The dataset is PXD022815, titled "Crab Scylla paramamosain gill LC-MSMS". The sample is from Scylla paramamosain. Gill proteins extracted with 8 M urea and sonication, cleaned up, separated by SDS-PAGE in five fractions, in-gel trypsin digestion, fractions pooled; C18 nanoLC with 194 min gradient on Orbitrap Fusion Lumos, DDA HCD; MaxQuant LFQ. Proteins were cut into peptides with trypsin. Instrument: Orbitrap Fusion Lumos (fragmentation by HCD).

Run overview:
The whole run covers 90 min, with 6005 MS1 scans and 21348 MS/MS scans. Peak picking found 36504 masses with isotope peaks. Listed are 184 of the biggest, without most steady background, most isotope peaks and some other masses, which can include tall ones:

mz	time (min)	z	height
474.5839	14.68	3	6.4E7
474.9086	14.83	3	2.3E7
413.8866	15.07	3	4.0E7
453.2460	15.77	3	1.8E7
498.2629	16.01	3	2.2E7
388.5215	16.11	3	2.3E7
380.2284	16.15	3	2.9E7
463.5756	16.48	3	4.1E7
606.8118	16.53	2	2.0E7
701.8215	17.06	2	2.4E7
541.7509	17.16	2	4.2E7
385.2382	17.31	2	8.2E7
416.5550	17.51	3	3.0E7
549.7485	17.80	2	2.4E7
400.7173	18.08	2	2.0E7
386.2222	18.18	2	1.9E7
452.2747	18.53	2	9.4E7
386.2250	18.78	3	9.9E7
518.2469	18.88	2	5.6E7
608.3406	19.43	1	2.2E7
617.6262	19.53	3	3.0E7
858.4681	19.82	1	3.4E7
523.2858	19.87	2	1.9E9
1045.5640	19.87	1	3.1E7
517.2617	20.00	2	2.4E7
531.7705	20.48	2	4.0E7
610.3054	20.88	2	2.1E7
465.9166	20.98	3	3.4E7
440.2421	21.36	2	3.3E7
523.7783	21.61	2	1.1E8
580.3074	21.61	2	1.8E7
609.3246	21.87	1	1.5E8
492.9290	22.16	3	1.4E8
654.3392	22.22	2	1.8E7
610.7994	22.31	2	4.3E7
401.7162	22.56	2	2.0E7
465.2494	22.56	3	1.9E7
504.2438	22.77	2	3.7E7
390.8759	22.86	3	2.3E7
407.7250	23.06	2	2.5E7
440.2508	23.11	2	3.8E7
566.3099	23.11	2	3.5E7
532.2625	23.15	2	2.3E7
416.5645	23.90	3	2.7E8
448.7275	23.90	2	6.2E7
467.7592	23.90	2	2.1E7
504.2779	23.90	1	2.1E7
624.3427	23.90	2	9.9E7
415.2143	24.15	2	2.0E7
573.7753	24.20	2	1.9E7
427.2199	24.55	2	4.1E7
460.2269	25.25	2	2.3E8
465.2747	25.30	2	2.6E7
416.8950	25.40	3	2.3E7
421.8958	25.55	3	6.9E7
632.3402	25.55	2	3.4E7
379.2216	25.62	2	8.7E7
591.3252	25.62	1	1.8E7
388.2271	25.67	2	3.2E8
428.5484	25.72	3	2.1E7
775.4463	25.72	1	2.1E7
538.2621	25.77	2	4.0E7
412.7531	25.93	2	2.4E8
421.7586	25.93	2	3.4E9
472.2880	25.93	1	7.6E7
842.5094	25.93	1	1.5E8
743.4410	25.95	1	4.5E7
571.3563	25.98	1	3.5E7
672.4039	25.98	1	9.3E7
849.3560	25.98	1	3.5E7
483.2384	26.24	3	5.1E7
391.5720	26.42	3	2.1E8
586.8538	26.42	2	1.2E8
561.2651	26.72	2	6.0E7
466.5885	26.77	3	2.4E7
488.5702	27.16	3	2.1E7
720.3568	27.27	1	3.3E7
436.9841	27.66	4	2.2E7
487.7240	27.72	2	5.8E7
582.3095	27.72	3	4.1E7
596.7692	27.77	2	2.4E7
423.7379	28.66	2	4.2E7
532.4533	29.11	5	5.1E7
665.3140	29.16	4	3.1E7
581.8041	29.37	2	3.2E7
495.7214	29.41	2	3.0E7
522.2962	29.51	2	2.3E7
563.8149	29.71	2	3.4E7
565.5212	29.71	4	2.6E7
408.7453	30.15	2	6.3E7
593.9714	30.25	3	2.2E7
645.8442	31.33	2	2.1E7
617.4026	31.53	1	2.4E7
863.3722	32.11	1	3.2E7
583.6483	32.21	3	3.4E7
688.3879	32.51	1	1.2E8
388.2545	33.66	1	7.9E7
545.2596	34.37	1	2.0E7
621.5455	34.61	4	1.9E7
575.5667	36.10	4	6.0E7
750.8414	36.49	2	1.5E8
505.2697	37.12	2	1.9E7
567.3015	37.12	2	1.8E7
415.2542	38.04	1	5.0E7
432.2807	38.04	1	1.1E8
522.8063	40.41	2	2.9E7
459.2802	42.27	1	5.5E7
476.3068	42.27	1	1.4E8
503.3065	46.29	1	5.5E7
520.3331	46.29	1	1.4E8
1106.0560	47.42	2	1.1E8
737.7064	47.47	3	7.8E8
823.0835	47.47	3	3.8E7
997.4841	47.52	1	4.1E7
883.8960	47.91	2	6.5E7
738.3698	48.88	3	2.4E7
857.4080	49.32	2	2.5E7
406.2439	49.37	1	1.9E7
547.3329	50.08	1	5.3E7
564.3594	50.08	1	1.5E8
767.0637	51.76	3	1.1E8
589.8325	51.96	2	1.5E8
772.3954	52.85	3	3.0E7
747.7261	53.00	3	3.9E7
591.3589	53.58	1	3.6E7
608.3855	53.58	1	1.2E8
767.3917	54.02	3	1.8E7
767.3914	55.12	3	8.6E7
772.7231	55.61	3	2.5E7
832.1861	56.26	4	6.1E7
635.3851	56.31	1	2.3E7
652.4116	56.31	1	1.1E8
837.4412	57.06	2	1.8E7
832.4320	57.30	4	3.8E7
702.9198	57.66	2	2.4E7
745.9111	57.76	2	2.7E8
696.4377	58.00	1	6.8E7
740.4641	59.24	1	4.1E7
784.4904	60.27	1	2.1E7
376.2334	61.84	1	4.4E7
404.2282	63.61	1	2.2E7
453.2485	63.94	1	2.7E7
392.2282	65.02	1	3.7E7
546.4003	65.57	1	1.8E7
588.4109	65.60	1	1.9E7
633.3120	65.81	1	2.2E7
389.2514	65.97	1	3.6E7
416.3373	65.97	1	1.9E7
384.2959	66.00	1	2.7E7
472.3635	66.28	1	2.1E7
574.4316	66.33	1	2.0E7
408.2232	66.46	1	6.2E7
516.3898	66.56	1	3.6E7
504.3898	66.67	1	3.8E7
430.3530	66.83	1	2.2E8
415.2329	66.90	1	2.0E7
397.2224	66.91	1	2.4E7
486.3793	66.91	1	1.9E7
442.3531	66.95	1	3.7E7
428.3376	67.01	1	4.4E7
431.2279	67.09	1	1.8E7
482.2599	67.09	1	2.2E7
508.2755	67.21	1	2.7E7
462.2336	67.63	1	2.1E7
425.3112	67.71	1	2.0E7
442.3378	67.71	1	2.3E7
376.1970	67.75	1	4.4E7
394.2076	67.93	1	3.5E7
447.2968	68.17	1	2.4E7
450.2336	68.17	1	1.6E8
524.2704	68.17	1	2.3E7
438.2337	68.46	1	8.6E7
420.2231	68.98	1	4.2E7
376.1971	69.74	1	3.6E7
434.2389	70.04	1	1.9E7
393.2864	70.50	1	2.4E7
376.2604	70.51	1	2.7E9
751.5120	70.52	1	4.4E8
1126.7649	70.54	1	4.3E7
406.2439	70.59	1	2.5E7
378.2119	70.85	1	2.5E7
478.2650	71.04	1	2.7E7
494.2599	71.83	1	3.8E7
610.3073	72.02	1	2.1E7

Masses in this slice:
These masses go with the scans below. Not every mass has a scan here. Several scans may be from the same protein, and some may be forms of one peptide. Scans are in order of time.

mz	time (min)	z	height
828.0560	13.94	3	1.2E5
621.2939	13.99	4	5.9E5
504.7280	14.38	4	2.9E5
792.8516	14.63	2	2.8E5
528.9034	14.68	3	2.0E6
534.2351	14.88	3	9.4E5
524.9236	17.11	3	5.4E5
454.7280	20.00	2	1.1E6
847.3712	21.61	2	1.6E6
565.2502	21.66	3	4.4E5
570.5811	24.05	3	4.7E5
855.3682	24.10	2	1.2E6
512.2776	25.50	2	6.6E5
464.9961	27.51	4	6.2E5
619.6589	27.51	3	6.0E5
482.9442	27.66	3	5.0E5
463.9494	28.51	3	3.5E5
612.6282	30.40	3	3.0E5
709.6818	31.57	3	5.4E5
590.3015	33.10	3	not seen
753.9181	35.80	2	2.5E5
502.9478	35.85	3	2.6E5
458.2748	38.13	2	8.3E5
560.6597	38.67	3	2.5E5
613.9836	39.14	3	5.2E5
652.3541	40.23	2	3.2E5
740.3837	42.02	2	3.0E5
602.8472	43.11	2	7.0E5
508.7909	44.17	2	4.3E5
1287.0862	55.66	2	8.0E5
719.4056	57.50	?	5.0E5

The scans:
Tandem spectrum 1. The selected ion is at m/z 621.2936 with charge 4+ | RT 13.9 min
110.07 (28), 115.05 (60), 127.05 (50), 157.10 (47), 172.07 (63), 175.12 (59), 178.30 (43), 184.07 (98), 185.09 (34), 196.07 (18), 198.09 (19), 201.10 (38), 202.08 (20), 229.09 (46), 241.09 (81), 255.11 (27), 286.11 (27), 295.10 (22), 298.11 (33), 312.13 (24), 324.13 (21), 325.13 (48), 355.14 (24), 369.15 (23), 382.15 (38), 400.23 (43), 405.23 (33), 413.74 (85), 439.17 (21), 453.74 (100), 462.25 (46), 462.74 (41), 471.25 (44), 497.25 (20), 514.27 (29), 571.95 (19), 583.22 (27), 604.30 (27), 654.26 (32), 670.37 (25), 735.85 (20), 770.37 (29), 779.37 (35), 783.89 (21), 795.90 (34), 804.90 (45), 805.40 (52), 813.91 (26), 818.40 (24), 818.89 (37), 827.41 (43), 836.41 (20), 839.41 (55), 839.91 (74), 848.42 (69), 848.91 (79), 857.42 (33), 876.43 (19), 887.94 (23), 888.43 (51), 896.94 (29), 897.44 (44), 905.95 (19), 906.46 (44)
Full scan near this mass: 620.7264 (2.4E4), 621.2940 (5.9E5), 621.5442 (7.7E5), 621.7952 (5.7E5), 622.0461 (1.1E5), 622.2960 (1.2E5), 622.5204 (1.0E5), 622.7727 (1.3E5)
Annotated peaks: 175.12 y1, 400.23 y3, 514.27 y4, 670.37 y5, 413.74 y6 2+, 471.25 y7 2+, 813.91 y16 2+, 857.42 y17 2+, 571.95 y17 3+, 905.95 y18 2+, 604.30 y18 3+, 115.05 b2, 172.07 b3, 229.09 b4, 286.11 b5, 497.25 y4-NH3, 405.23 y6-NH3 2+, 462.25 y7-H2O 2+, 462.74 y7-NH3 2+, 804.90 y16-H2O 2+, 805.40 y16-NH3 2+, 848.42 y17-H2O 2+, 848.91 y17-NH3 2+, 896.94 y18-H2O 2+, 897.44 y18-NH3 2+, 325.13 b6-H2O, 382.15 b7-H2O, 439.17 b8-H2O, 583.22 b10-H2O, 654.26 b11-H2O, 201.10 a4, 157.10 int(PS-CO), 184.07 int(GGS-H2O), 185.09 int(PS), 202.08 int(GGS)
Putative peptide: GGGGGGGGGSAPSGGGGGATIDDRRNPQR
Conf.: 90%
Protein: RRM domain-containing protein (O3P69_010246, A0AAW0TSG2)

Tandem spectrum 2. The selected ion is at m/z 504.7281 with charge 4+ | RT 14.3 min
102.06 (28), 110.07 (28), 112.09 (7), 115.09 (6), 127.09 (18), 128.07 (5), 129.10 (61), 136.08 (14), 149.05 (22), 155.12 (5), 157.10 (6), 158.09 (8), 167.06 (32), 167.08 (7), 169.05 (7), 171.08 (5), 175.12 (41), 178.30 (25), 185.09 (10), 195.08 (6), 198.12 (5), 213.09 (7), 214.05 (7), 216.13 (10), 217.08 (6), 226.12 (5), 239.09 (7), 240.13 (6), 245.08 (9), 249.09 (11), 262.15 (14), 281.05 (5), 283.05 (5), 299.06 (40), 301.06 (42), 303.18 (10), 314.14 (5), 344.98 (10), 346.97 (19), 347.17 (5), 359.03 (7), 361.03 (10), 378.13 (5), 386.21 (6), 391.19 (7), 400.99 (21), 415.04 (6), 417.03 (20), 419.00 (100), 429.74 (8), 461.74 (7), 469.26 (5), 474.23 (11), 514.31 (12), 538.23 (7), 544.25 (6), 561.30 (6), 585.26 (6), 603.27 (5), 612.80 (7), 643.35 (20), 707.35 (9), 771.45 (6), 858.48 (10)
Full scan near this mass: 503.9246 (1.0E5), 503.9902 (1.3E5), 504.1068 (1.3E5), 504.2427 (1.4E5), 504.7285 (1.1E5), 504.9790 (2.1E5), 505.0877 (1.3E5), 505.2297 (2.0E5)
Annotated peaks: 175.12 y1, 303.18 y2, 707.35 y5, 461.74 y7 2+, 249.09 b2, 378.13 b3, 158.09 y1-NH3, 386.21 y3-CH4SO, 514.31 y4-CH4SO, 643.35 y5-CH4SO, 771.45 y6-CH4SO, 858.48 y7-CH4SO, 429.74 y7-CH4SO 2+, 185.09 b2-CH4SO, 314.14 b3-CH4SO, 102.06 immonium E, 112.09 immonium R-NH3
Putative peptide: TM[+15.9949]EETEDELSKEKM[+15.9949]QR
Conf.: 90%
Protein: Myosin motor domain-containing protein (O3P69_018921, A0AAW0SHC1)

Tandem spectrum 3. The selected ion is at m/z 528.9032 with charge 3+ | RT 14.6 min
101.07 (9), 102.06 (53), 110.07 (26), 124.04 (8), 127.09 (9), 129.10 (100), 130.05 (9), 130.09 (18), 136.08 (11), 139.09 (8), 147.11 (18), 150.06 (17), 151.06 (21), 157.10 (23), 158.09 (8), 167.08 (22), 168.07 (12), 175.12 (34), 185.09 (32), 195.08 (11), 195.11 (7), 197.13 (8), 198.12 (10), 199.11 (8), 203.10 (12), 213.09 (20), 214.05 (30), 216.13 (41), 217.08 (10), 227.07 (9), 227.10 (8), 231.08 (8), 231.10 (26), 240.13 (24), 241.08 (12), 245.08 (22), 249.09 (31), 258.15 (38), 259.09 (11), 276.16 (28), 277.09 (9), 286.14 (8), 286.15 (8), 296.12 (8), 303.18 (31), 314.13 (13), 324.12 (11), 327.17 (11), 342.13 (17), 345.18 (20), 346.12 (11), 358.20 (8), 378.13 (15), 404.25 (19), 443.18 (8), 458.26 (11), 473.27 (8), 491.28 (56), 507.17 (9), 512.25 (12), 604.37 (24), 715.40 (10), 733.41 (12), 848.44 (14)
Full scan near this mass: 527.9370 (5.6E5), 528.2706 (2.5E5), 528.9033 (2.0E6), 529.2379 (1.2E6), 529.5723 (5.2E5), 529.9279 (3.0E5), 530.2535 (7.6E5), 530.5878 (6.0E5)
Relative to scan 2, the neutral mass is about 431.20 Da lighter. Shared peaks include scan 2's b2 and b3. Shifted by that mass: scan 2's y5 to 276.16 (y2 here).
Annotated peaks: 147.11 y1, 276.16 y2, 404.25 y3, 491.28 y4, 604.37 y5, 733.41 y6, 848.44 y7, 249.09 b2, 378.13 b3, 507.17 b4, 129.10 y1-H2O, 130.09 y1-NH3, 258.15 y2-H2O, 473.27 y4-H2O, 715.40 y6-H2O, 358.20 y6-H2O 2+, 185.09 b2-CH4SO, 231.08 b2-H2O, 314.13 b3-CH4SO, 443.18 b4-CH4SO, 327.17 int(SKE-H2O), 345.18 int(SKE), 346.12 int(TED), 458.26 int(ELSK), 102.06 immonium E
Putative peptide: TM[+15.9949]EETEDELSKEK
Conf.: 99%
Protein: Myosin motor domain-containing protein (O3P69_018921, A0AAW0SHC1)

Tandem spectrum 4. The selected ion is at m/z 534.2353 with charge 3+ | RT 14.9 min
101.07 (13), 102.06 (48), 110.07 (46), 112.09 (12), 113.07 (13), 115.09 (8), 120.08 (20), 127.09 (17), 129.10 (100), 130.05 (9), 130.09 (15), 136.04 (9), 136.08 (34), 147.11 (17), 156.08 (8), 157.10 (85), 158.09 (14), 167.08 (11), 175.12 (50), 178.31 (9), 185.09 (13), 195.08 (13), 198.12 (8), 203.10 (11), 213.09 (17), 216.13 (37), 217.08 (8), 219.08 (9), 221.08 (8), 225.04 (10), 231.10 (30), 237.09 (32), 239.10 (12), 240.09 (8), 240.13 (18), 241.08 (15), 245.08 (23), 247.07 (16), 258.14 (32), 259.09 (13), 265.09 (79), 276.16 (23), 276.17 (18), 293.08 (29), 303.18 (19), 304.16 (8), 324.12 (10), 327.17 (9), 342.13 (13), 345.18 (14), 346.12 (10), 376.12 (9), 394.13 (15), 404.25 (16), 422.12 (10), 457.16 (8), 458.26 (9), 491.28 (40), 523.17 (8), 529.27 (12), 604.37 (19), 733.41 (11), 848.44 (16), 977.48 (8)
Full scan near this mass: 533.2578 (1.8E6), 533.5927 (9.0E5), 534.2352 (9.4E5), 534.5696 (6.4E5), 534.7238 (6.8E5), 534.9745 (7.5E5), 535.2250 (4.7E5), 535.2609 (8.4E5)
Relative to scan 3, this peptide measures about 16.00 Da heavier. Shared peaks include that scan's y1, y2, y3, y4, y5, y6 and y7. Moved by the same mass: that scan's b2 to 265.09, b3 to 394.13, b4 to 523.17.
Annotated peaks: 147.11 y1, 276.16 y2, 404.25 y3, 491.28 y4, 604.37 y5, 733.41 y6, 848.44 y7, 977.48 y8, 265.09 b2, 394.13 b3, 523.17 b4, 129.10 y1-H2O, 130.09 y1-NH3, 258.14 y2-H2O, 247.07 b2-H2O, 376.12 b3-H2O, 237.09 a2, 327.17 int(SKE-H2O), 345.18 int(SKE), 346.12 int(TED), 422.12 int(M[+31.9898]EE), 458.26 int(ELSK), 102.06 immonium E
Putative peptide: TM[+31.9898]EETEDELSKEK
Conf.: 90%
Protein: Myosin motor domain-containing protein (O3P69_018921, A0AAW0SHC1)

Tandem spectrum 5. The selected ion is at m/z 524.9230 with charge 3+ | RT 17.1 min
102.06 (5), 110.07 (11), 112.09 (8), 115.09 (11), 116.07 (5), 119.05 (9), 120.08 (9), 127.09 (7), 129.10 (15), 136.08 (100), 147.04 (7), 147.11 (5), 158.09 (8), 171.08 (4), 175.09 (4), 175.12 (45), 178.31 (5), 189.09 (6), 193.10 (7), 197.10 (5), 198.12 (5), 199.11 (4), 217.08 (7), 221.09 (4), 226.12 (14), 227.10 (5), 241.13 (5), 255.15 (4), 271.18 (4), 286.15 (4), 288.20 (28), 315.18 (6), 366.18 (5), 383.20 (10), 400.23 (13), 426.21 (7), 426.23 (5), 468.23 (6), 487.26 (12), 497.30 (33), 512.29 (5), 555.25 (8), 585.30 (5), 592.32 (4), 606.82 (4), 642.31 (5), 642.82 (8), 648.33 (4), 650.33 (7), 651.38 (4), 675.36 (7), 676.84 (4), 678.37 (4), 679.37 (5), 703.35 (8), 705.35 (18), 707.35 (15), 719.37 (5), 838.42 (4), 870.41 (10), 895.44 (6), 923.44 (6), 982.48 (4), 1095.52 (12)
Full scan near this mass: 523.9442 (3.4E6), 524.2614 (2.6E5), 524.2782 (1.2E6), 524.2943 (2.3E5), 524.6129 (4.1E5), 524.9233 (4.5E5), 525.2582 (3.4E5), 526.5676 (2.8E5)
Annotated peaks: 175.12 y1, 400.23 y3, 487.26 y4, 650.33 y5, 707.35 y6, 870.41 y7, 1095.52 y9, 676.84 y11 2+, 705.35 y12 2+, 221.09 b2, 703.35 b6, 923.44 b8, 158.09 y1-NH3, 286.15 y2-NH3, 383.20 y3-NH3, 193.10 a2, 675.36 a6, 895.44 a8, 198.12 int(PQ-CO), 226.12 int(PQ), 315.18 int(GTR), 112.09 immonium R-NH3, 136.08 immonium Y
Putative peptide: YGTRPQYGYSPQR
Conf.: 99%
Protein: RRM domain-containing protein (O3P69_010246, A0AAW0TSG2)

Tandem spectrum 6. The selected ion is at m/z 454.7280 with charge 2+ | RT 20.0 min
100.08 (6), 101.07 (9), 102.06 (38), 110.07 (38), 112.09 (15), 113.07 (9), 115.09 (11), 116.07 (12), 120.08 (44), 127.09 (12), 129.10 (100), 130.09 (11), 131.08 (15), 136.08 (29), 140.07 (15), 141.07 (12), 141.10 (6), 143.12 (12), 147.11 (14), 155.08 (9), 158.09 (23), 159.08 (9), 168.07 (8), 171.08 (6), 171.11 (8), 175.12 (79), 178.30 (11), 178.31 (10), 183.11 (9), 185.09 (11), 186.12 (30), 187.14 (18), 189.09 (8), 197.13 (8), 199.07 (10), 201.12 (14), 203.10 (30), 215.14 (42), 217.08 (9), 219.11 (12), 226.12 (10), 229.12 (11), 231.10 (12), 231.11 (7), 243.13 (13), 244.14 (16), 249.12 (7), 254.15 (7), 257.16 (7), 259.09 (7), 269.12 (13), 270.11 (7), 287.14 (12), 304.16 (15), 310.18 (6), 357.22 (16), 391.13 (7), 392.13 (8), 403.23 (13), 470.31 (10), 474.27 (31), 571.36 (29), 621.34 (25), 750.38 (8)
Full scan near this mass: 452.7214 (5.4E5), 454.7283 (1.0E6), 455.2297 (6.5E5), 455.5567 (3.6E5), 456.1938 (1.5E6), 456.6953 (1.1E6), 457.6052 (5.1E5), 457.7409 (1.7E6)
Annotated peaks: 175.12 y1, 304.16 y2, 403.23 y3, 474.27 y4, 621.34 y5, 750.38 y6, 159.08 b2, 158.09 y1-NH3, 287.14 y2-NH3, 141.07 b2-H2O, 270.11 b3-H2O, 131.08 a2, 102.06 immonium E, 112.09 immonium R-NH3, 120.08 immonium F
Putative peptide: ASEFAVER
Conf.: 99%
Protein: Early endosome antigen 1 (O3P69_005725, A0AAW0U6T5)

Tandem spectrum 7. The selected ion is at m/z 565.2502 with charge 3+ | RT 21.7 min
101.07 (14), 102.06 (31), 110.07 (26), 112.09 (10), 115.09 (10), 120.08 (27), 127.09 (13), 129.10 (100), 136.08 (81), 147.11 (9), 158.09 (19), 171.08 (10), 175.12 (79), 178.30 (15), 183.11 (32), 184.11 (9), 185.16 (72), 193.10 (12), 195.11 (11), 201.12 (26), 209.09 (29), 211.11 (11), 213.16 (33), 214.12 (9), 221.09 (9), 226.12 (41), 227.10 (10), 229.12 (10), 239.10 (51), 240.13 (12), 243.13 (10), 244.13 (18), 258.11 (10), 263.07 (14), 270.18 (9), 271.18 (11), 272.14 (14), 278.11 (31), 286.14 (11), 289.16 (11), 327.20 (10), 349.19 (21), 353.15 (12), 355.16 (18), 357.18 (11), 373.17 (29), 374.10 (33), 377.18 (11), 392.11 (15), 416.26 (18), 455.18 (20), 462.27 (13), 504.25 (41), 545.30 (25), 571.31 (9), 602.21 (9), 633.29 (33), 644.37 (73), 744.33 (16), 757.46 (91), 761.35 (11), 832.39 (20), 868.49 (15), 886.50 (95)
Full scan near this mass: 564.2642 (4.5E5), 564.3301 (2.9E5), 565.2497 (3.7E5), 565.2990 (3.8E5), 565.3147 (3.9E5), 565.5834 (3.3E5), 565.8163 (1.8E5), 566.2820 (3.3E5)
Annotated peaks: 175.12 y1, 289.16 y2, 504.25 y4, 633.29 y5, 761.35 y6, 832.39 y7, 229.12 b2, 158.09 y1-NH3, 272.14 y2-NH3, 744.33 y6-NH3, 211.11 b2-H2O, 455.18 b4-H2O, 602.21 b5-H2O, 102.06 a1, 201.12 a2, 374.10 int(EDM[+15.9949]-H2O), 392.11 int(EDM[+15.9949]), 101.07 immonium Q, 112.09 immonium R-NH3
Putative peptide: EVEDM[+15.9949]LEAQESQNR
Conf.: 99%
Protein: Myosin motor domain-containing protein (O3P69_018921, A0AAW0SHC1)
Probable second peptide in the scan: DKEIVEQLR (2+), giving 244.13 b2, 373.17 b3, 416.26 y3, 545.30 y4, 644.37 y5, 757.46 y6, 886.50 y7

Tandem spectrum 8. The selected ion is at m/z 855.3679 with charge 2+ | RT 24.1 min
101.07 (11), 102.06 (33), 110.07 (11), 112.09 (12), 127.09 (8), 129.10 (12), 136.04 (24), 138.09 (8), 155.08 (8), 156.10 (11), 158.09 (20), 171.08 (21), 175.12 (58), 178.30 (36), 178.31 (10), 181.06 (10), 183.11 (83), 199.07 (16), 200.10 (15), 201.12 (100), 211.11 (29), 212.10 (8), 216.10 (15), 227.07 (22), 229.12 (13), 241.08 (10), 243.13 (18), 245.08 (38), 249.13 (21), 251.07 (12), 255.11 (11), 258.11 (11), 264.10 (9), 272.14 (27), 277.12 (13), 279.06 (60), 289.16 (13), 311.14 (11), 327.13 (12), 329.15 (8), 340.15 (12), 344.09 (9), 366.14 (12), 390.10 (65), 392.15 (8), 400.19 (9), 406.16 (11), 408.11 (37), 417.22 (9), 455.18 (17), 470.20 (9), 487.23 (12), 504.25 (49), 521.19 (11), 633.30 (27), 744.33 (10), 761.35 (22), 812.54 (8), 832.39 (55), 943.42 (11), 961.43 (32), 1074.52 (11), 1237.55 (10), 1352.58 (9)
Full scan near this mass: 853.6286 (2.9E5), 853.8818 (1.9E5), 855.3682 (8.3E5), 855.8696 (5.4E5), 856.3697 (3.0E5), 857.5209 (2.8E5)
Compared with scan 7, the neutral mass is about 15.99 Da heavier. Recurring here: scan 7's b2, y1, y2, y4, y5, y6 and y7.
Annotated peaks: 175.12 y1, 289.16 y2, 417.22 y3, 504.25 y4, 633.30 y5, 761.35 y6, 832.39 y7, 961.43 y8, 1074.52 y9, 1237.55 y10, 1352.58 y11, 229.12 b2, 158.09 y1-NH3, 272.14 y2-NH3, 400.19 y3-NH3, 487.23 y4-NH3, 744.33 y6-NH3, 943.42 y8-H2O, 211.11 b2-H2O, 340.15 b3-H2O, 455.18 b4-H2O, 102.06 a1, 201.12 a2, 200.10 int(AQ), 216.10 int(SQ), 227.07 int(ED-H2O), 243.13 int(LE), 245.08 int(ED), 249.13 int(M[+31.9898]L-CO), 251.07 int(DM[+31.9898]-CO), 258.11 int(QE), 277.12 int(M[+31.9898]L), 279.06 int(DM[+31.9898]), 311.14 int(EAQ-H2O), 329.15 int(EAQ), 390.10 int(EDM[+31.9898]-H2O), 392.15 int(DM[+31.9898]L), 406.16 int(M[+31.9898]LE), 408.11 int(EDM[+31.9898]), 521.19 int(EDM[+31.9898]L), 101.07 immonium Q, 112.09 immonium R-NH3
Putative peptide: EVEDM[+31.9898]LEAQESQNR
Conf.: 90%
Protein: Myosin motor domain-containing protein (O3P69_018921, A0AAW0SHC1)

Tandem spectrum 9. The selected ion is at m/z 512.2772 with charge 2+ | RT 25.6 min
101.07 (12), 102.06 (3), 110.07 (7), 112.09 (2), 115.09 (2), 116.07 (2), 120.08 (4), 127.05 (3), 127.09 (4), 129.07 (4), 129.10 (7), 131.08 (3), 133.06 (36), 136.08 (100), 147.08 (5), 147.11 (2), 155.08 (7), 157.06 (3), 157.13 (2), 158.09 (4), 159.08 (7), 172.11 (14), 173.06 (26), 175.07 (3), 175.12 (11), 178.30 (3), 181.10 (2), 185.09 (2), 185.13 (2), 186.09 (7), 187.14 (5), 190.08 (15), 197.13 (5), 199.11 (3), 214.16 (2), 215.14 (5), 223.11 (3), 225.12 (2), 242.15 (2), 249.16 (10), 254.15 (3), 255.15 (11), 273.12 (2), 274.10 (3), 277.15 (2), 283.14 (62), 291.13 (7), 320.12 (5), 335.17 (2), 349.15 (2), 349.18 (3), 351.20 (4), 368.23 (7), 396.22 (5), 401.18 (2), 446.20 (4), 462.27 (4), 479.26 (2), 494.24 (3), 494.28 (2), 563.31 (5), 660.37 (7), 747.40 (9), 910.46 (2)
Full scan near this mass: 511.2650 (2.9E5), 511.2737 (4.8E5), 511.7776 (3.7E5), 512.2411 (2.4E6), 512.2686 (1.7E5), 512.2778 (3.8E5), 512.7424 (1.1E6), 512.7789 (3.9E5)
Annotated peaks: 175.12 y1, 349.18 y3, 462.27 y4, 563.31 y5, 660.37 y6, 747.40 y7, 910.46 y8, 277.15 b2, 158.09 y1-NH3, 249.16 a2, 112.09 immonium R-NH3, 136.08 immonium Y
Putative peptide: LYSPTLSSR
Conf.: 99%
Protein: Uncharacterized protein (O3P69_020071, A0AAW0TKJ7)

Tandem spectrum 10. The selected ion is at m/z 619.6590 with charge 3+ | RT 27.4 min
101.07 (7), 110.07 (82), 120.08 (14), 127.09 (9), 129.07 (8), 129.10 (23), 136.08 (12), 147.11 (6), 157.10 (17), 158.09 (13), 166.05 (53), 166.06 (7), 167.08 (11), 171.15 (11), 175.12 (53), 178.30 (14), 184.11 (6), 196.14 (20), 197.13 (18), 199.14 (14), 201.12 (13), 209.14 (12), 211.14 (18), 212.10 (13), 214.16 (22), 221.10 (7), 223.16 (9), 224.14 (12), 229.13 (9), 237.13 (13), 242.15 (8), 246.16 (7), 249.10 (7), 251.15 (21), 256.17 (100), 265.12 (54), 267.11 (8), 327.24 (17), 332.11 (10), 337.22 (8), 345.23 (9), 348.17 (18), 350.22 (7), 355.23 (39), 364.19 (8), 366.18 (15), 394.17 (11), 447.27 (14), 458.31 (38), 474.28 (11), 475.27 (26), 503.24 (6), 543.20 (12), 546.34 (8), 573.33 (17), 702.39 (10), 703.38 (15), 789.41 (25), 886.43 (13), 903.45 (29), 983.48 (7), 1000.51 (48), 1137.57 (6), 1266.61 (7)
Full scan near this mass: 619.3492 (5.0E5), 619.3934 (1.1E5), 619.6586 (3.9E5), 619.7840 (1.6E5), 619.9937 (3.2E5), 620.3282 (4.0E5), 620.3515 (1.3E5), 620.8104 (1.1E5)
Annotated peaks: 175.12 y1, 246.16 y2, 345.23 y3, 458.31 y4, 573.33 y5, 702.39 y6, 789.41 y7, 903.45 y8, 1000.51 y9, 1137.57 y10, 1266.61 y11, 242.15 b2, 355.23 b3, 158.09 y1-NH3, 229.13 y2-NH3, 886.43 y8-NH3, 983.48 y9-NH3, 224.14 b2-H2O, 337.22 b3-H2O, 474.28 b4-H2O, 475.27 b4-NH3, 703.38 b6-NH3, 101.07 a1, 214.16 a2, 327.24 a3, 184.11 int(PN-CO), 209.14 int(HV-CO), 212.10 int(PN), 223.16 int(LH-CO), 237.13 int(HV), 249.10 int(EH-H2O), 251.15 int(LH), 267.11 int(EH), 332.11 int(SED), 348.17 int(HVE-H2O), 350.22 int(LHV), 366.18 int(HVE), 503.24 int(HVEH), 543.20 int(PNSED), 110.07 immonium H
Putative peptide: QLLHVEHPNSEDIVAR
Conf.: 99%
Protein: Spectrin beta chain (O3P69_005118, A0AAW0UD94)

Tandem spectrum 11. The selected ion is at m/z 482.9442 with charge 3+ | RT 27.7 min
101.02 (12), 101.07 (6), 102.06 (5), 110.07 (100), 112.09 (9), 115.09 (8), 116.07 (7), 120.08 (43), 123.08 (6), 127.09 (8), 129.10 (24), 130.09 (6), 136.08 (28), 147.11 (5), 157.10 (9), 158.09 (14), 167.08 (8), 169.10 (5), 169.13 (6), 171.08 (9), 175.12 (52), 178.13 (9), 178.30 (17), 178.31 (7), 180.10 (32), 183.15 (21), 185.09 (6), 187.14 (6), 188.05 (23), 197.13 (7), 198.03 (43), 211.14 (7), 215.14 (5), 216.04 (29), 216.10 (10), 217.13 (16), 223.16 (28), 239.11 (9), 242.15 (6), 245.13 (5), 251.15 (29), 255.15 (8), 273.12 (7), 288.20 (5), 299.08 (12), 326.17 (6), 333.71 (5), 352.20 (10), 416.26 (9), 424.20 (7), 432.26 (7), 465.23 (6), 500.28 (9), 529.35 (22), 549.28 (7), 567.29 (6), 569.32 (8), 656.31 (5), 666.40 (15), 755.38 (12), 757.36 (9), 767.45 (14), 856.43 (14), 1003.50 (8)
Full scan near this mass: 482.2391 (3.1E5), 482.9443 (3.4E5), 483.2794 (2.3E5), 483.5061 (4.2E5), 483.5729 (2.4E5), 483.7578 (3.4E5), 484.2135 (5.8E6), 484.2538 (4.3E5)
Annotated peaks: 175.12 y1, 288.20 y2, 416.26 y3, 529.35 y4, 666.40 y5, 333.71 y5 2+, 767.45 y6, 251.15 b2, 352.20 b3, 567.29 b5, 158.09 y1-NH3, 432.26 y7-NH3 2+, 549.28 b5-H2O, 223.16 a2, 101.07 immonium Q, 110.07 immonium H, 112.09 immonium R-NH3
Putative peptide: HLTNTLTHLQLR
Conf.: 99%
Protein: Vacuolar protein sorting-associated protein 35 (O3P69_007754, A0AAW0UX52)

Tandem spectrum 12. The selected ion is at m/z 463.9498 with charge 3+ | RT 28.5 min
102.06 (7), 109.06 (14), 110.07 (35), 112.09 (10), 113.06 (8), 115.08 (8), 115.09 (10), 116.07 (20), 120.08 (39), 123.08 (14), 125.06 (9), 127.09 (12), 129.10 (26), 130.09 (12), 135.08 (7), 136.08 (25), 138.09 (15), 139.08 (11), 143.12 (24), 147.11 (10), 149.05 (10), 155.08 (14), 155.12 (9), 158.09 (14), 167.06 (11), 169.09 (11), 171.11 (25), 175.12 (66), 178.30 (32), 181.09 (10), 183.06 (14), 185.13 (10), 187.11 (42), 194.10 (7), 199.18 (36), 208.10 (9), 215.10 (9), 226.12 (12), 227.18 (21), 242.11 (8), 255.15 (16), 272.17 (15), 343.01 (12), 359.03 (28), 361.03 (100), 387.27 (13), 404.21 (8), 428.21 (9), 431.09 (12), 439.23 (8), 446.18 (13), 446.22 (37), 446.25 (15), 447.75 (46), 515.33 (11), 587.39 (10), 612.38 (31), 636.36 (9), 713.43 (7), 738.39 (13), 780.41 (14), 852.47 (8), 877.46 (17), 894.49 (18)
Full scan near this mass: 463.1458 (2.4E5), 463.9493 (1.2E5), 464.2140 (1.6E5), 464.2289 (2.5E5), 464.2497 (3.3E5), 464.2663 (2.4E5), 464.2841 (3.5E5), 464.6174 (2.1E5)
Annotated peaks: 175.12 y1, 272.17 y2, 894.49 y8, 447.75 y8 2+, 227.18 b2, 158.09 y1-NH3, 255.15 y2-NH3, 636.36 y5-NH3, 780.41 y7-NH3, 877.46 y8-NH3, 439.23 y8-NH3 2+, 199.18 a2, 242.11 int(PGS), 112.09 immonium R-NH3
Putative peptide: LLAVVPGSPQRPR
Conf.: 90%
Protein: PLAC domain-containing protein (O3P69_005182, A0AAW0UB52)

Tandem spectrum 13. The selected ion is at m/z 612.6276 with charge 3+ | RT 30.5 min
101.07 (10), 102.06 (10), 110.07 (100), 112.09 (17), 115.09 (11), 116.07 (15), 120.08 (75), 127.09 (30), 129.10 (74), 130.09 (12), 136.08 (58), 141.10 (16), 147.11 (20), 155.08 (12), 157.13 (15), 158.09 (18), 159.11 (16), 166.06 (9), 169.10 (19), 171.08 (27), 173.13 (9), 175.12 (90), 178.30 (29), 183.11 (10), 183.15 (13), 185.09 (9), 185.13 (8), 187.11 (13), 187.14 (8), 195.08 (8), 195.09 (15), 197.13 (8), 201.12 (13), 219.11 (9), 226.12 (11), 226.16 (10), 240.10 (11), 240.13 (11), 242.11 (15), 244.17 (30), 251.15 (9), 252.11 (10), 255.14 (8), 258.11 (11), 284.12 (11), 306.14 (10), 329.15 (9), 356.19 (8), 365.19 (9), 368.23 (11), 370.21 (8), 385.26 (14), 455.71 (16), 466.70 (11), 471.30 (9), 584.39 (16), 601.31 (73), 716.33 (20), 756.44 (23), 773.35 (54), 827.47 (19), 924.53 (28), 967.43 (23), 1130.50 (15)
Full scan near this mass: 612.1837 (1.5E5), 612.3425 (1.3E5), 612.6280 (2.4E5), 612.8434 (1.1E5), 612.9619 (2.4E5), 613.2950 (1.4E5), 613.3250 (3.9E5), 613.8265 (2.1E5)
Annotated peaks: 175.12 y1, 601.31 y7, 716.33 y8, 773.35 y9, 455.71 y10 2+, 967.43 y11, 1130.50 y12, 187.11 b2, 158.09 y1-NH3, 356.19 y3-NH3, 169.10 b2-H2O, 159.11 a2, 127.09 int(GP-CO), 155.08 int(GP), 195.09 int(GH), 219.11 int(AF), 252.11 int(GHG), 306.14 int(SAF), 110.07 immonium H, 112.09 immonium R-NH3, 120.08 immonium F, 136.08 immonium Y
Putative peptide: VSTSAFLYGHGDGGGGPTR
Conf.: 90%
Protein: alpha-mannosidase (O3P69_016897, A0AAW0T035)

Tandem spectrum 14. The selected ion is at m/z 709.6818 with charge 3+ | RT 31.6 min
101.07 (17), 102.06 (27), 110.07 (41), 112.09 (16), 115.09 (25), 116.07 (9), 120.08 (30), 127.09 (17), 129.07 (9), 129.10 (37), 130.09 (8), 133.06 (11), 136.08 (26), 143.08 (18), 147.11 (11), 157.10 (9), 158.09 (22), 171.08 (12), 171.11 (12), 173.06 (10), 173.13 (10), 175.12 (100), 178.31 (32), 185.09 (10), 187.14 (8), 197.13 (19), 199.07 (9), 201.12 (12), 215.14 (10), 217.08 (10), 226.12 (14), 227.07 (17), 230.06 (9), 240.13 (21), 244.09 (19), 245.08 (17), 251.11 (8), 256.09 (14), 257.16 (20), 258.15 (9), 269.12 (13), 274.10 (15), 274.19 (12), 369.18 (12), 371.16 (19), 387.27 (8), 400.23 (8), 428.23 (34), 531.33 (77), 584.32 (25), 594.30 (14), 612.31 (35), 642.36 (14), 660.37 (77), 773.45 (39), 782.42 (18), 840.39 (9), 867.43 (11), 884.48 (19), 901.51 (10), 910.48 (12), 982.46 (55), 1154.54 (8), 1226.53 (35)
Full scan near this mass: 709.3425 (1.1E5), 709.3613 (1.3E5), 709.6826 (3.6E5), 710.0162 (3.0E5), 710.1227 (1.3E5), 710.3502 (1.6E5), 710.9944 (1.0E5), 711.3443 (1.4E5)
Annotated peaks: 175.12 y1, 274.19 y2, 387.27 y3, 531.33 y5, 660.37 y6, 773.45 y7, 901.51 y8, 143.08 b2, 428.23 b4, 612.31 b6, 867.43 b9, 982.46 b10, 1226.53 b12, 158.09 y1-NH3, 257.16 y2-NH3, 642.36 y6-H2O, 884.48 y8-NH3, 594.30 b6-H2O, 115.09 a2, 400.23 a4, 584.32 a6, 157.10 int(PS-CO), 173.06 int(GD), 173.13 int(SL-CO), 185.09 int(PS), 201.12 int(SL), 217.08 int(DE-CO), 227.07 int(DE-H2O), 240.13 int(GSL-H2O), 244.09 int(DQ), 245.08 int(DE), 256.09 int(TGD-H2O), 258.15 int(GSL), 274.10 int(TGD), 371.16 int(PTGD), 101.07 immonium Q, 102.06 immonium E, 112.09 immonium R-NH3
Putative peptide: AAERPSPTGDEDQLEGSLVR
Conf.: 99%
Protein: Spectrin beta chain (O3P69_005118, A0AAW0UD94)

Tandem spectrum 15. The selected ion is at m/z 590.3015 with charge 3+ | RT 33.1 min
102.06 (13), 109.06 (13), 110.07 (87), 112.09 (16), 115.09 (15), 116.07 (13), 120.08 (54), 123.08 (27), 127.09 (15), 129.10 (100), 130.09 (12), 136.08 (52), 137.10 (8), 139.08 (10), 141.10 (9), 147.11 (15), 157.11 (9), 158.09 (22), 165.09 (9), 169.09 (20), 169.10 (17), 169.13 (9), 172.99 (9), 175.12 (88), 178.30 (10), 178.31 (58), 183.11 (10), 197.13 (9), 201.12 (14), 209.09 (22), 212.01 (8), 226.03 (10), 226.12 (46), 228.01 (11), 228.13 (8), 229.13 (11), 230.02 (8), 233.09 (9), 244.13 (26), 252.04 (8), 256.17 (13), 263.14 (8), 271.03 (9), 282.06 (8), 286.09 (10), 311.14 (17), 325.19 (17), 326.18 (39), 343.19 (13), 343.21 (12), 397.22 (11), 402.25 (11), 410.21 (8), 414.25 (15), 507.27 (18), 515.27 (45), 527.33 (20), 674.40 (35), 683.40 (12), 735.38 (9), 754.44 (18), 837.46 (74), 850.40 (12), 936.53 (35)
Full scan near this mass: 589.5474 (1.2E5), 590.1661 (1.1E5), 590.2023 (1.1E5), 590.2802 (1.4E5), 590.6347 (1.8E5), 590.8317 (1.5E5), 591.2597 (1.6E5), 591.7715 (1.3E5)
Annotated peaks: 175.12 y1, 507.27 y4, 735.38 y6, 850.40 y7, 515.27 b4, 157.11 y1-H2O, 158.09 y1-NH3, 110.07 immonium H, 112.09 immonium R-NH3, 120.08 immonium F
Putative peptide: RPFNPVAHDLDANFR
Conf.: 90%
Protein: Uncharacterized protein (O3P69_010616, A0AAW0TE53)

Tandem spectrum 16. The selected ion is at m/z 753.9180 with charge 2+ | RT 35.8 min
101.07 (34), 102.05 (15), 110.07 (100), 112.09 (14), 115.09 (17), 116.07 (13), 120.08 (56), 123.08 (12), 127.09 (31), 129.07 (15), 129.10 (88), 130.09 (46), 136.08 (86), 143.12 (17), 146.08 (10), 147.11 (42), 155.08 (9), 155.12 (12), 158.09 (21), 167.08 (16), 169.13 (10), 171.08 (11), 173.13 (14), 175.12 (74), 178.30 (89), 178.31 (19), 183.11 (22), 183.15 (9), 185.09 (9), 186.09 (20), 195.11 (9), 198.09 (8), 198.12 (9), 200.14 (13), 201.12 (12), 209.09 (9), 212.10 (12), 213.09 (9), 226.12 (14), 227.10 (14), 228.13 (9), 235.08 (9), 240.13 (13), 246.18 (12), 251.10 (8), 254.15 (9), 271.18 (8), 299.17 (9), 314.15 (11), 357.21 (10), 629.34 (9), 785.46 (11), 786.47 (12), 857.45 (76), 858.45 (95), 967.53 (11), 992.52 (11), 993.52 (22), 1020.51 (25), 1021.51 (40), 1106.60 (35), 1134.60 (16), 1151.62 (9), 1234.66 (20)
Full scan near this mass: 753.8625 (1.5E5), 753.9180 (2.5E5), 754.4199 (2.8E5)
Annotated peaks: 147.11 y1, 246.18 y2, 129.07 b2, 186.09 b3, 299.17 b4, 629.34 b7, 857.45 b9, 1020.51 b10, 129.10 y1-H2O, 130.09 y1-NH3, 357.21 y3-NH3, 101.07 a2, 158.09 a3, 271.18 a4, 992.52 a10, 112.09 immonium R-NH3, 136.08 immonium Y
Putative peptide: GAGLSSRLDYIQVK
Conf.: 99%
Protein: Myosin motor domain-containing protein (O3P69_018921, A0AAW0SHC1)

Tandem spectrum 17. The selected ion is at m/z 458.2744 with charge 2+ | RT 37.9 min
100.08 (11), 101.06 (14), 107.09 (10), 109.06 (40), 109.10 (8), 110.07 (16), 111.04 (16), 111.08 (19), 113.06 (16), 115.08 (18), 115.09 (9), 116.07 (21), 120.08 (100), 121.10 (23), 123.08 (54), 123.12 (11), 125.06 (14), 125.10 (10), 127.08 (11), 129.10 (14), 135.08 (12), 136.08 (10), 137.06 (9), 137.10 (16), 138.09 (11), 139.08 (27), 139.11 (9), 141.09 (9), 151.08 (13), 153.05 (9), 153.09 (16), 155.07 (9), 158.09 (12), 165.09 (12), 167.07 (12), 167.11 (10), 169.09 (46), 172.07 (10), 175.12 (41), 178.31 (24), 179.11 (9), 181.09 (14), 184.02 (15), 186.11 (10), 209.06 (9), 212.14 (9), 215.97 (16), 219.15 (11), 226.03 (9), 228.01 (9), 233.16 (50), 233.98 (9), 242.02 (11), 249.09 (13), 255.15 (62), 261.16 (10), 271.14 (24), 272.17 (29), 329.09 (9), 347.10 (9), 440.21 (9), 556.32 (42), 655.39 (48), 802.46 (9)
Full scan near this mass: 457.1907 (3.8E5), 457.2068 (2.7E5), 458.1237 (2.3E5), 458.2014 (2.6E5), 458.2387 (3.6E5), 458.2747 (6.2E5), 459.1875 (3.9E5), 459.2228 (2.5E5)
Annotated peaks: 175.12 y1, 272.17 y2, 556.32 y5, 655.39 y6, 802.46 y7, 261.16 b2, 158.09 y1-NH3, 255.15 y2-NH3, 233.16 a2, 271.14 int(VGN), 120.08 immonium F
Putative peptide: LFVGNLPR
Conf.: 99%
Protein: RRM domain-containing protein (O3P69_010246, A0AAW0TSG2)

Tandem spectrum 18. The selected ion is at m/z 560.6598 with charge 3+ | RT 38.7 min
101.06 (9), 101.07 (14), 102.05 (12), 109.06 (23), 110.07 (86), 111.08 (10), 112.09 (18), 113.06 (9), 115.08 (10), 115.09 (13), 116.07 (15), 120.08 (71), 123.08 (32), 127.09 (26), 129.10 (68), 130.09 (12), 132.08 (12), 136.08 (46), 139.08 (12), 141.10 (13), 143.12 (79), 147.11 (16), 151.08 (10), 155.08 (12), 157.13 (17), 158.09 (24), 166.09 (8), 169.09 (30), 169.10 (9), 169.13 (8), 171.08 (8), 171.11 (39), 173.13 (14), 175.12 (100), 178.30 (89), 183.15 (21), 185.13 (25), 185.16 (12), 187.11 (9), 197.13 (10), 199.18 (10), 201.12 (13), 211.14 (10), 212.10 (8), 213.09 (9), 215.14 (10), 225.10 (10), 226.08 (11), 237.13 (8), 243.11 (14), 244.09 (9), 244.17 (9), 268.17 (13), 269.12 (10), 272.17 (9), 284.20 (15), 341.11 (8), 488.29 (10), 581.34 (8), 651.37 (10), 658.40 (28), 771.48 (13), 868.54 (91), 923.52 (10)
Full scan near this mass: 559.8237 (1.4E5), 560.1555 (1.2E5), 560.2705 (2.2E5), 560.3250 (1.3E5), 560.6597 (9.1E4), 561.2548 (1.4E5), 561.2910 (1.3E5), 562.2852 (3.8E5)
Annotated peaks: 175.12 y1, 488.29 y4, 658.40 y6, 771.48 y7, 868.54 y8, 171.11 b2, 284.20 b3, 158.09 y1-NH3, 143.12 a2, 268.17 int(PLG), 101.07 immonium Q, 112.09 immonium R-NH3
Putative peptide: AVIAVNQDPLGLQGKR as its M+1 isotope
Conf.: 90%
Protein: Alpha-galactosidase (O3P69_012540, A0AAW0SID6)

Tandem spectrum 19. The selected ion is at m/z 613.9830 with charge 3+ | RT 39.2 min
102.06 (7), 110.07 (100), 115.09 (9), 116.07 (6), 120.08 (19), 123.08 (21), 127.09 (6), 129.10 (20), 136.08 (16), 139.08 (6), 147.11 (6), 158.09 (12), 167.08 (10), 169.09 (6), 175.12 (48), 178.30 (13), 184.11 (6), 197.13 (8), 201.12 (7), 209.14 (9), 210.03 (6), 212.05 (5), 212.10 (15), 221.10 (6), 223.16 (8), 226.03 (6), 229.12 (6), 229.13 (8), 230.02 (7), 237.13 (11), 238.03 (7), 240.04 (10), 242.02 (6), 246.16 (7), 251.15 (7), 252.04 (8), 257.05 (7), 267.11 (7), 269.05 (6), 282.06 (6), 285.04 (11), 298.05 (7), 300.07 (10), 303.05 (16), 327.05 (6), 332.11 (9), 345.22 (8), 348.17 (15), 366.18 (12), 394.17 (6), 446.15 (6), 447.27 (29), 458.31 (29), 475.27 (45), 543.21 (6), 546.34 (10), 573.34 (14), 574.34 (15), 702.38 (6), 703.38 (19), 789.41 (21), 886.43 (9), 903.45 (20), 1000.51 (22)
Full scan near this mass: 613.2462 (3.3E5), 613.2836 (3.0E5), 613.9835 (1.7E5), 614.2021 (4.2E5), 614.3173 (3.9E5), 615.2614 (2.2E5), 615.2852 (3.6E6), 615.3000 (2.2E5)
Compared with scan 10, this peptide measures about 17.03 Da lighter. The peaks in common include scan 10's y2, y3, y4, y5, y6, y7, y8 and y9.
Annotated peaks: 175.12 y1, 246.16 y2, 345.22 y3, 458.31 y4, 573.34 y5, 702.38 y6, 789.41 y7, 903.45 y8, 1000.51 y9, 475.27 b4, 574.34 b5, 703.38 b6, 158.09 y1-NH3, 229.13 y2-NH3, 886.43 y8-NH3, 197.13 a2, 447.27 a4, 546.34 a5, 184.11 int(PN-CO), 201.12 int(VE-CO), 209.14 int(HV-CO), 212.10 int(PN), 223.16 int(LH-CO), 229.12 int(VE), 237.13 int(HV), 251.15 int(LH), 267.11 int(EH), 332.11 int(SED), 348.17 int(HVE-H2O), 366.18 int(HVE), 446.15 int(NSED), 543.21 int(PNSED), 102.06 immonium E, 110.07 immonium H
Putative peptide: [-17.0265]-QLLHVEHPNSEDIVAR
Conf.: 99%
Protein: Spectrin beta chain (O3P69_005118, A0AAW0UD94)

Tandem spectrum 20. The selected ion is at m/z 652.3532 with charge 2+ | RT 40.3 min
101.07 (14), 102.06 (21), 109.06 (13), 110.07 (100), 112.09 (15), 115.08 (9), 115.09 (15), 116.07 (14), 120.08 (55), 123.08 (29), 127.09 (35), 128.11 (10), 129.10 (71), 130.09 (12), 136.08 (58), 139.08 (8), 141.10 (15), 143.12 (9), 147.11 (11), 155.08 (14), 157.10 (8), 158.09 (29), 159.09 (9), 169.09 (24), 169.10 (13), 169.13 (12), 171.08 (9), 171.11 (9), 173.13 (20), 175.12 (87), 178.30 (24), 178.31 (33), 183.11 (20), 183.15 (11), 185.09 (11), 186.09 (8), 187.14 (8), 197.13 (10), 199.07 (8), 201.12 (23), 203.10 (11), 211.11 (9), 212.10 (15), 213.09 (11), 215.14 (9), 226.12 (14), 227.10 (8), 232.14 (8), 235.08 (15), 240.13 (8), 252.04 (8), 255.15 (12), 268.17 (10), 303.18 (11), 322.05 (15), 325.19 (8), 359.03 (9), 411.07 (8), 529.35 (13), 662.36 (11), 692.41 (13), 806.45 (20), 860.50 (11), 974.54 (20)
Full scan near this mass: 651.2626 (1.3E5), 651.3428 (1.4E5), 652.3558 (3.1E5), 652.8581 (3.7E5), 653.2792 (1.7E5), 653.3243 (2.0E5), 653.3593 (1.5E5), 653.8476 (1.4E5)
Annotated peaks: 175.12 y1, 529.35 y5, 692.41 y6, 860.50 y8, 974.54 y10, 201.12 b2, 158.09 y1-NH3, 183.11 b2-H2O, 173.13 a2, 212.10 int(GGP), 226.12 int(GPA), 102.06 immonium E, 112.09 immonium R-NH3, 136.08 immonium Y
Putative peptide: VTEGGPAYLAGLR
Conf.: 99%
Protein: PDZ domain-containing protein (O3P69_006032, A0AAW0U5D8)

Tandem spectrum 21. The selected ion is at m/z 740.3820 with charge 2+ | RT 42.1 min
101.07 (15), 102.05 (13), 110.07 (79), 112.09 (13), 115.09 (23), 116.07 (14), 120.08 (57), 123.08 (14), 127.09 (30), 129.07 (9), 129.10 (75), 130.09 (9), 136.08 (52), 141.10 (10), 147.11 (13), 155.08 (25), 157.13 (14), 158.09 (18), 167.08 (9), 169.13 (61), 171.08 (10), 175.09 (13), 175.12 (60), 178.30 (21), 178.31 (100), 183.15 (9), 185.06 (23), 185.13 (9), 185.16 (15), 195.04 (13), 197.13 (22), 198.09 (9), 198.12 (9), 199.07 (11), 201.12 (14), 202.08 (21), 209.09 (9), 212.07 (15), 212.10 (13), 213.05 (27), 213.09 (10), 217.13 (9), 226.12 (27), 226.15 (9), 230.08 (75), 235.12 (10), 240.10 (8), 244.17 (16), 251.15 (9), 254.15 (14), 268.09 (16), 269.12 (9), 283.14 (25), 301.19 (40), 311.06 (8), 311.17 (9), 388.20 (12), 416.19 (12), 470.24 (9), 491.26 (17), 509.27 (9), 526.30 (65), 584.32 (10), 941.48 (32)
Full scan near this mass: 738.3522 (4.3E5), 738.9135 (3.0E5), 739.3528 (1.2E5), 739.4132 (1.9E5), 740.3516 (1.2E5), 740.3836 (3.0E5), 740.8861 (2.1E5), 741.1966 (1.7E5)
Annotated peaks: 147.11 y1, 244.17 y2, 301.19 y3, 526.30 y5, 941.48 y10, 230.08 b2, 129.10 y1-H2O, 130.09 y1-NH3, 226.15 y2-H2O, 509.27 y5-NH3, 212.07 b2-H2O, 213.05 b2-NH3, 202.08 a2, 212.10 int(GGP), 254.15 int(PVG), 269.12 int(GGGP), 283.14 int(PQG), 311.17 int(PVGG), 470.24 int(PFPQ), 101.07 immonium Q, 120.08 immonium F
Putative peptide: DNLPVGGGPFPQGPK
Conf.: 90%
Protein: RRM domain-containing protein (O3P69_010246, A0AAW0TSG2)

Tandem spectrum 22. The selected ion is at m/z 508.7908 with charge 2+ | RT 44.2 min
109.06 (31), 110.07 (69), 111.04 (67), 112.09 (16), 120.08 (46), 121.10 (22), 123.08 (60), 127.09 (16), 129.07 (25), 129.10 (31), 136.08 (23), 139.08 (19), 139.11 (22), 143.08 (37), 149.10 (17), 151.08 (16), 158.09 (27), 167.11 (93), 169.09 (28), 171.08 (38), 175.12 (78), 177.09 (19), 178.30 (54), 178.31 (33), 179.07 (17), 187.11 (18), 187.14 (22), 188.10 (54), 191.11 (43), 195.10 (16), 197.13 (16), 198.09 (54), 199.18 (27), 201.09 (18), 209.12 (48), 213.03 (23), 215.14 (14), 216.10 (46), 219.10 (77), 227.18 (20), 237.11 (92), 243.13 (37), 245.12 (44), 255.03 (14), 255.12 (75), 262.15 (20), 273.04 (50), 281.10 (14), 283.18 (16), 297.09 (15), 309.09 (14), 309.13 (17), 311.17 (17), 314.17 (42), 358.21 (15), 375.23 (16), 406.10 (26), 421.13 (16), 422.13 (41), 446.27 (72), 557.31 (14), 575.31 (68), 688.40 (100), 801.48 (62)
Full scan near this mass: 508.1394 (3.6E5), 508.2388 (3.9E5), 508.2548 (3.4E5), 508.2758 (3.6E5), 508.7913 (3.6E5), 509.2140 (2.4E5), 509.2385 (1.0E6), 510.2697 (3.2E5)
Annotated peaks: 175.12 y1, 262.15 y2, 375.23 y3, 446.27 y4, 575.31 y5, 688.40 y6, 801.48 y7, 216.10 b2, 158.09 y1-NH3, 245.12 y2-NH3, 358.21 y3-NH3, 557.31 y5-H2O, 198.09 b2-H2O, 311.17 b3-H2O, 188.10 a2, 314.17 int(LEA), 112.09 immonium R-NH3
Putative peptide: NTLLEALSR
Conf.: 99%
Protein: Uncharacterized protein (O3P69_011526, A0AAW0T6X8)

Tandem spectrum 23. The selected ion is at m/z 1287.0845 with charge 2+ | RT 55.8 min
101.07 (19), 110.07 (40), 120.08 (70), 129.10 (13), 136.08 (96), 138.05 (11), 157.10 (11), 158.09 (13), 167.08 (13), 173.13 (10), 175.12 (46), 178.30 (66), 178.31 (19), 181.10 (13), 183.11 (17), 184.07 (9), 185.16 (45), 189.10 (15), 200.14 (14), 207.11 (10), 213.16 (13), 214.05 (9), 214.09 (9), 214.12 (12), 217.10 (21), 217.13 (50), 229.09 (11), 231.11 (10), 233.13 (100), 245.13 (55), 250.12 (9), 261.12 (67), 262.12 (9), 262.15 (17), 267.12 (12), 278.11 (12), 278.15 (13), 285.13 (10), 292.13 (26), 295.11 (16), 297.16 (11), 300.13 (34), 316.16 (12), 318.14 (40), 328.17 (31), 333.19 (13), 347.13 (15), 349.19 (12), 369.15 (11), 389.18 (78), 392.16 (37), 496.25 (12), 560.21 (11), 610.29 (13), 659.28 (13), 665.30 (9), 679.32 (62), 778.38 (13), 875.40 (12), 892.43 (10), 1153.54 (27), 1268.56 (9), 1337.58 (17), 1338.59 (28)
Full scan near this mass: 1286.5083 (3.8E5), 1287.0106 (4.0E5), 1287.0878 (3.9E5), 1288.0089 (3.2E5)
Annotated peaks: -
Putative peptide: none found

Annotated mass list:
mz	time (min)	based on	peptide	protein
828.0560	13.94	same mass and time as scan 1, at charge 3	GGGGGGGGGSAPSGGGGGATIDDRRNPQR	RRM domain-containing protein (A0AAW0TSG2)
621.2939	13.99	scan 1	GGGGGGGGGSAPSGGGGGATIDDRRNPQR	RRM domain-containing protein (A0AAW0TSG2)
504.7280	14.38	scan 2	TM[+15.9949]EETEDELSKEKM[+15.9949]QR	Myosin motor domain-containing protein (A0AAW0SHC1)
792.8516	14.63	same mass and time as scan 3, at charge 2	TM[+15.9949]EETEDELSKEK	Myosin motor domain-containing protein (A0AAW0SHC1)
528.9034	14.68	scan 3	TM[+15.9949]EETEDELSKEK	Myosin motor domain-containing protein (A0AAW0SHC1)
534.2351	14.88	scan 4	TM[+31.9898]EETEDELSKEK	Myosin motor domain-containing protein (A0AAW0SHC1)
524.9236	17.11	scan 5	YGTRPQYGYSPQR	RRM domain-containing protein (A0AAW0TSG2)
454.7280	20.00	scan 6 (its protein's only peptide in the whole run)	ASEFAVER	Early endosome antigen 1 (A0AAW0U6T5) (rests on one peptide)
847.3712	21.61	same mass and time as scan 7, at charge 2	EVEDM[+15.9949]LEAQESQNR	Myosin motor domain-containing protein (A0AAW0SHC1)
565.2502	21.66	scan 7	EVEDM[+15.9949]LEAQESQNR	Myosin motor domain-containing protein (A0AAW0SHC1)
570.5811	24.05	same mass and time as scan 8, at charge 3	EVEDM[+31.9898]LEAQESQNR	Myosin motor domain-containing protein (A0AAW0SHC1)
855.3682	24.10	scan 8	EVEDM[+31.9898]LEAQESQNR	Myosin motor domain-containing protein (A0AAW0SHC1)
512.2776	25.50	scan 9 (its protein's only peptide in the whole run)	LYSPTLSSR	Uncharacterized protein (A0AAW0TKJ7) (rests on one peptide)
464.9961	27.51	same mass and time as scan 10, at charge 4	QLLHVEHPNSEDIVAR	Spectrin beta chain (A0AAW0UD94)
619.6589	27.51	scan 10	QLLHVEHPNSEDIVAR	Spectrin beta chain (A0AAW0UD94)
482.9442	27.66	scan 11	HLTNTLTHLQLR	Vacuolar protein sorting-associated protein 35 (A0AAW0UX52)
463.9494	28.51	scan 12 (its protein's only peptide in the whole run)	LLAVVPGSPQRPR	PLAC domain-containing protein (A0AAW0UB52) (rests on one peptide)
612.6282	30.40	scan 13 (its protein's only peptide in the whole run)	VSTSAFLYGHGDGGGGPTR	alpha-mannosidase (A0AAW0T035) (rests on one peptide)
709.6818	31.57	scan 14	AAERPSPTGDEDQLEGSLVR	Spectrin beta chain (A0AAW0UD94)
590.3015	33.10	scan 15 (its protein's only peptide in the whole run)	RPFNPVAHDLDANFR	Uncharacterized protein (A0AAW0TE53) (rests on one peptide)
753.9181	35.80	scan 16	GAGLSSRLDYIQVK	Myosin motor domain-containing protein (A0AAW0SHC1)
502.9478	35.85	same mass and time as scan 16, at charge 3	GAGLSSRLDYIQVK	Myosin motor domain-containing protein (A0AAW0SHC1)
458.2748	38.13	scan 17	LFVGNLPR	RRM domain-containing protein (A0AAW0TSG2)
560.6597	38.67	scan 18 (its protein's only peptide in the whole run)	AVIAVNQDPLGLQGKR as its M+1 isotope	Alpha-galactosidase (A0AAW0SID6) (rests on one peptide)
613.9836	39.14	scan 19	[-17.0265]-QLLHVEHPNSEDIVAR	Spectrin beta chain (A0AAW0UD94)
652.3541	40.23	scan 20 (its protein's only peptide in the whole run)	VTEGGPAYLAGLR	PDZ domain-containing protein (A0AAW0U5D8) (rests on one peptide)
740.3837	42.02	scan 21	DNLPVGGGPFPQGPK	RRM domain-containing protein (A0AAW0TSG2)
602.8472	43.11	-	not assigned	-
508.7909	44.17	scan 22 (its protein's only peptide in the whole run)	NTLLEALSR	Uncharacterized protein (A0AAW0T6X8) (rests on one peptide)
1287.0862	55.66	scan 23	not assigned	-
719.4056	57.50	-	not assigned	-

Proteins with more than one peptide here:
- Scans 1, 5, 17 and 21: 4 peptides of RRM domain-containing protein (O3P69_010246, A0AAW0TSG2). These scans cover residues 11-52, 99-106 and 660-674 of its 765 residues.
- Scans 2, 3, 4, 7, 8 and 16: 4 peptides of Myosin motor domain-containing protein (O3P69_018921, A0AAW0SHC1). These scans cover residues 1545-1560, 1566-1579 and 1636-1649 of its 1675 residues.
- Scans 10, 14 and 19: 2 peptides of Spectrin beta chain (O3P69_005118, A0AAW0UD94). These scans cover residues 911-926 and 2261-2280 of its 2417 residues.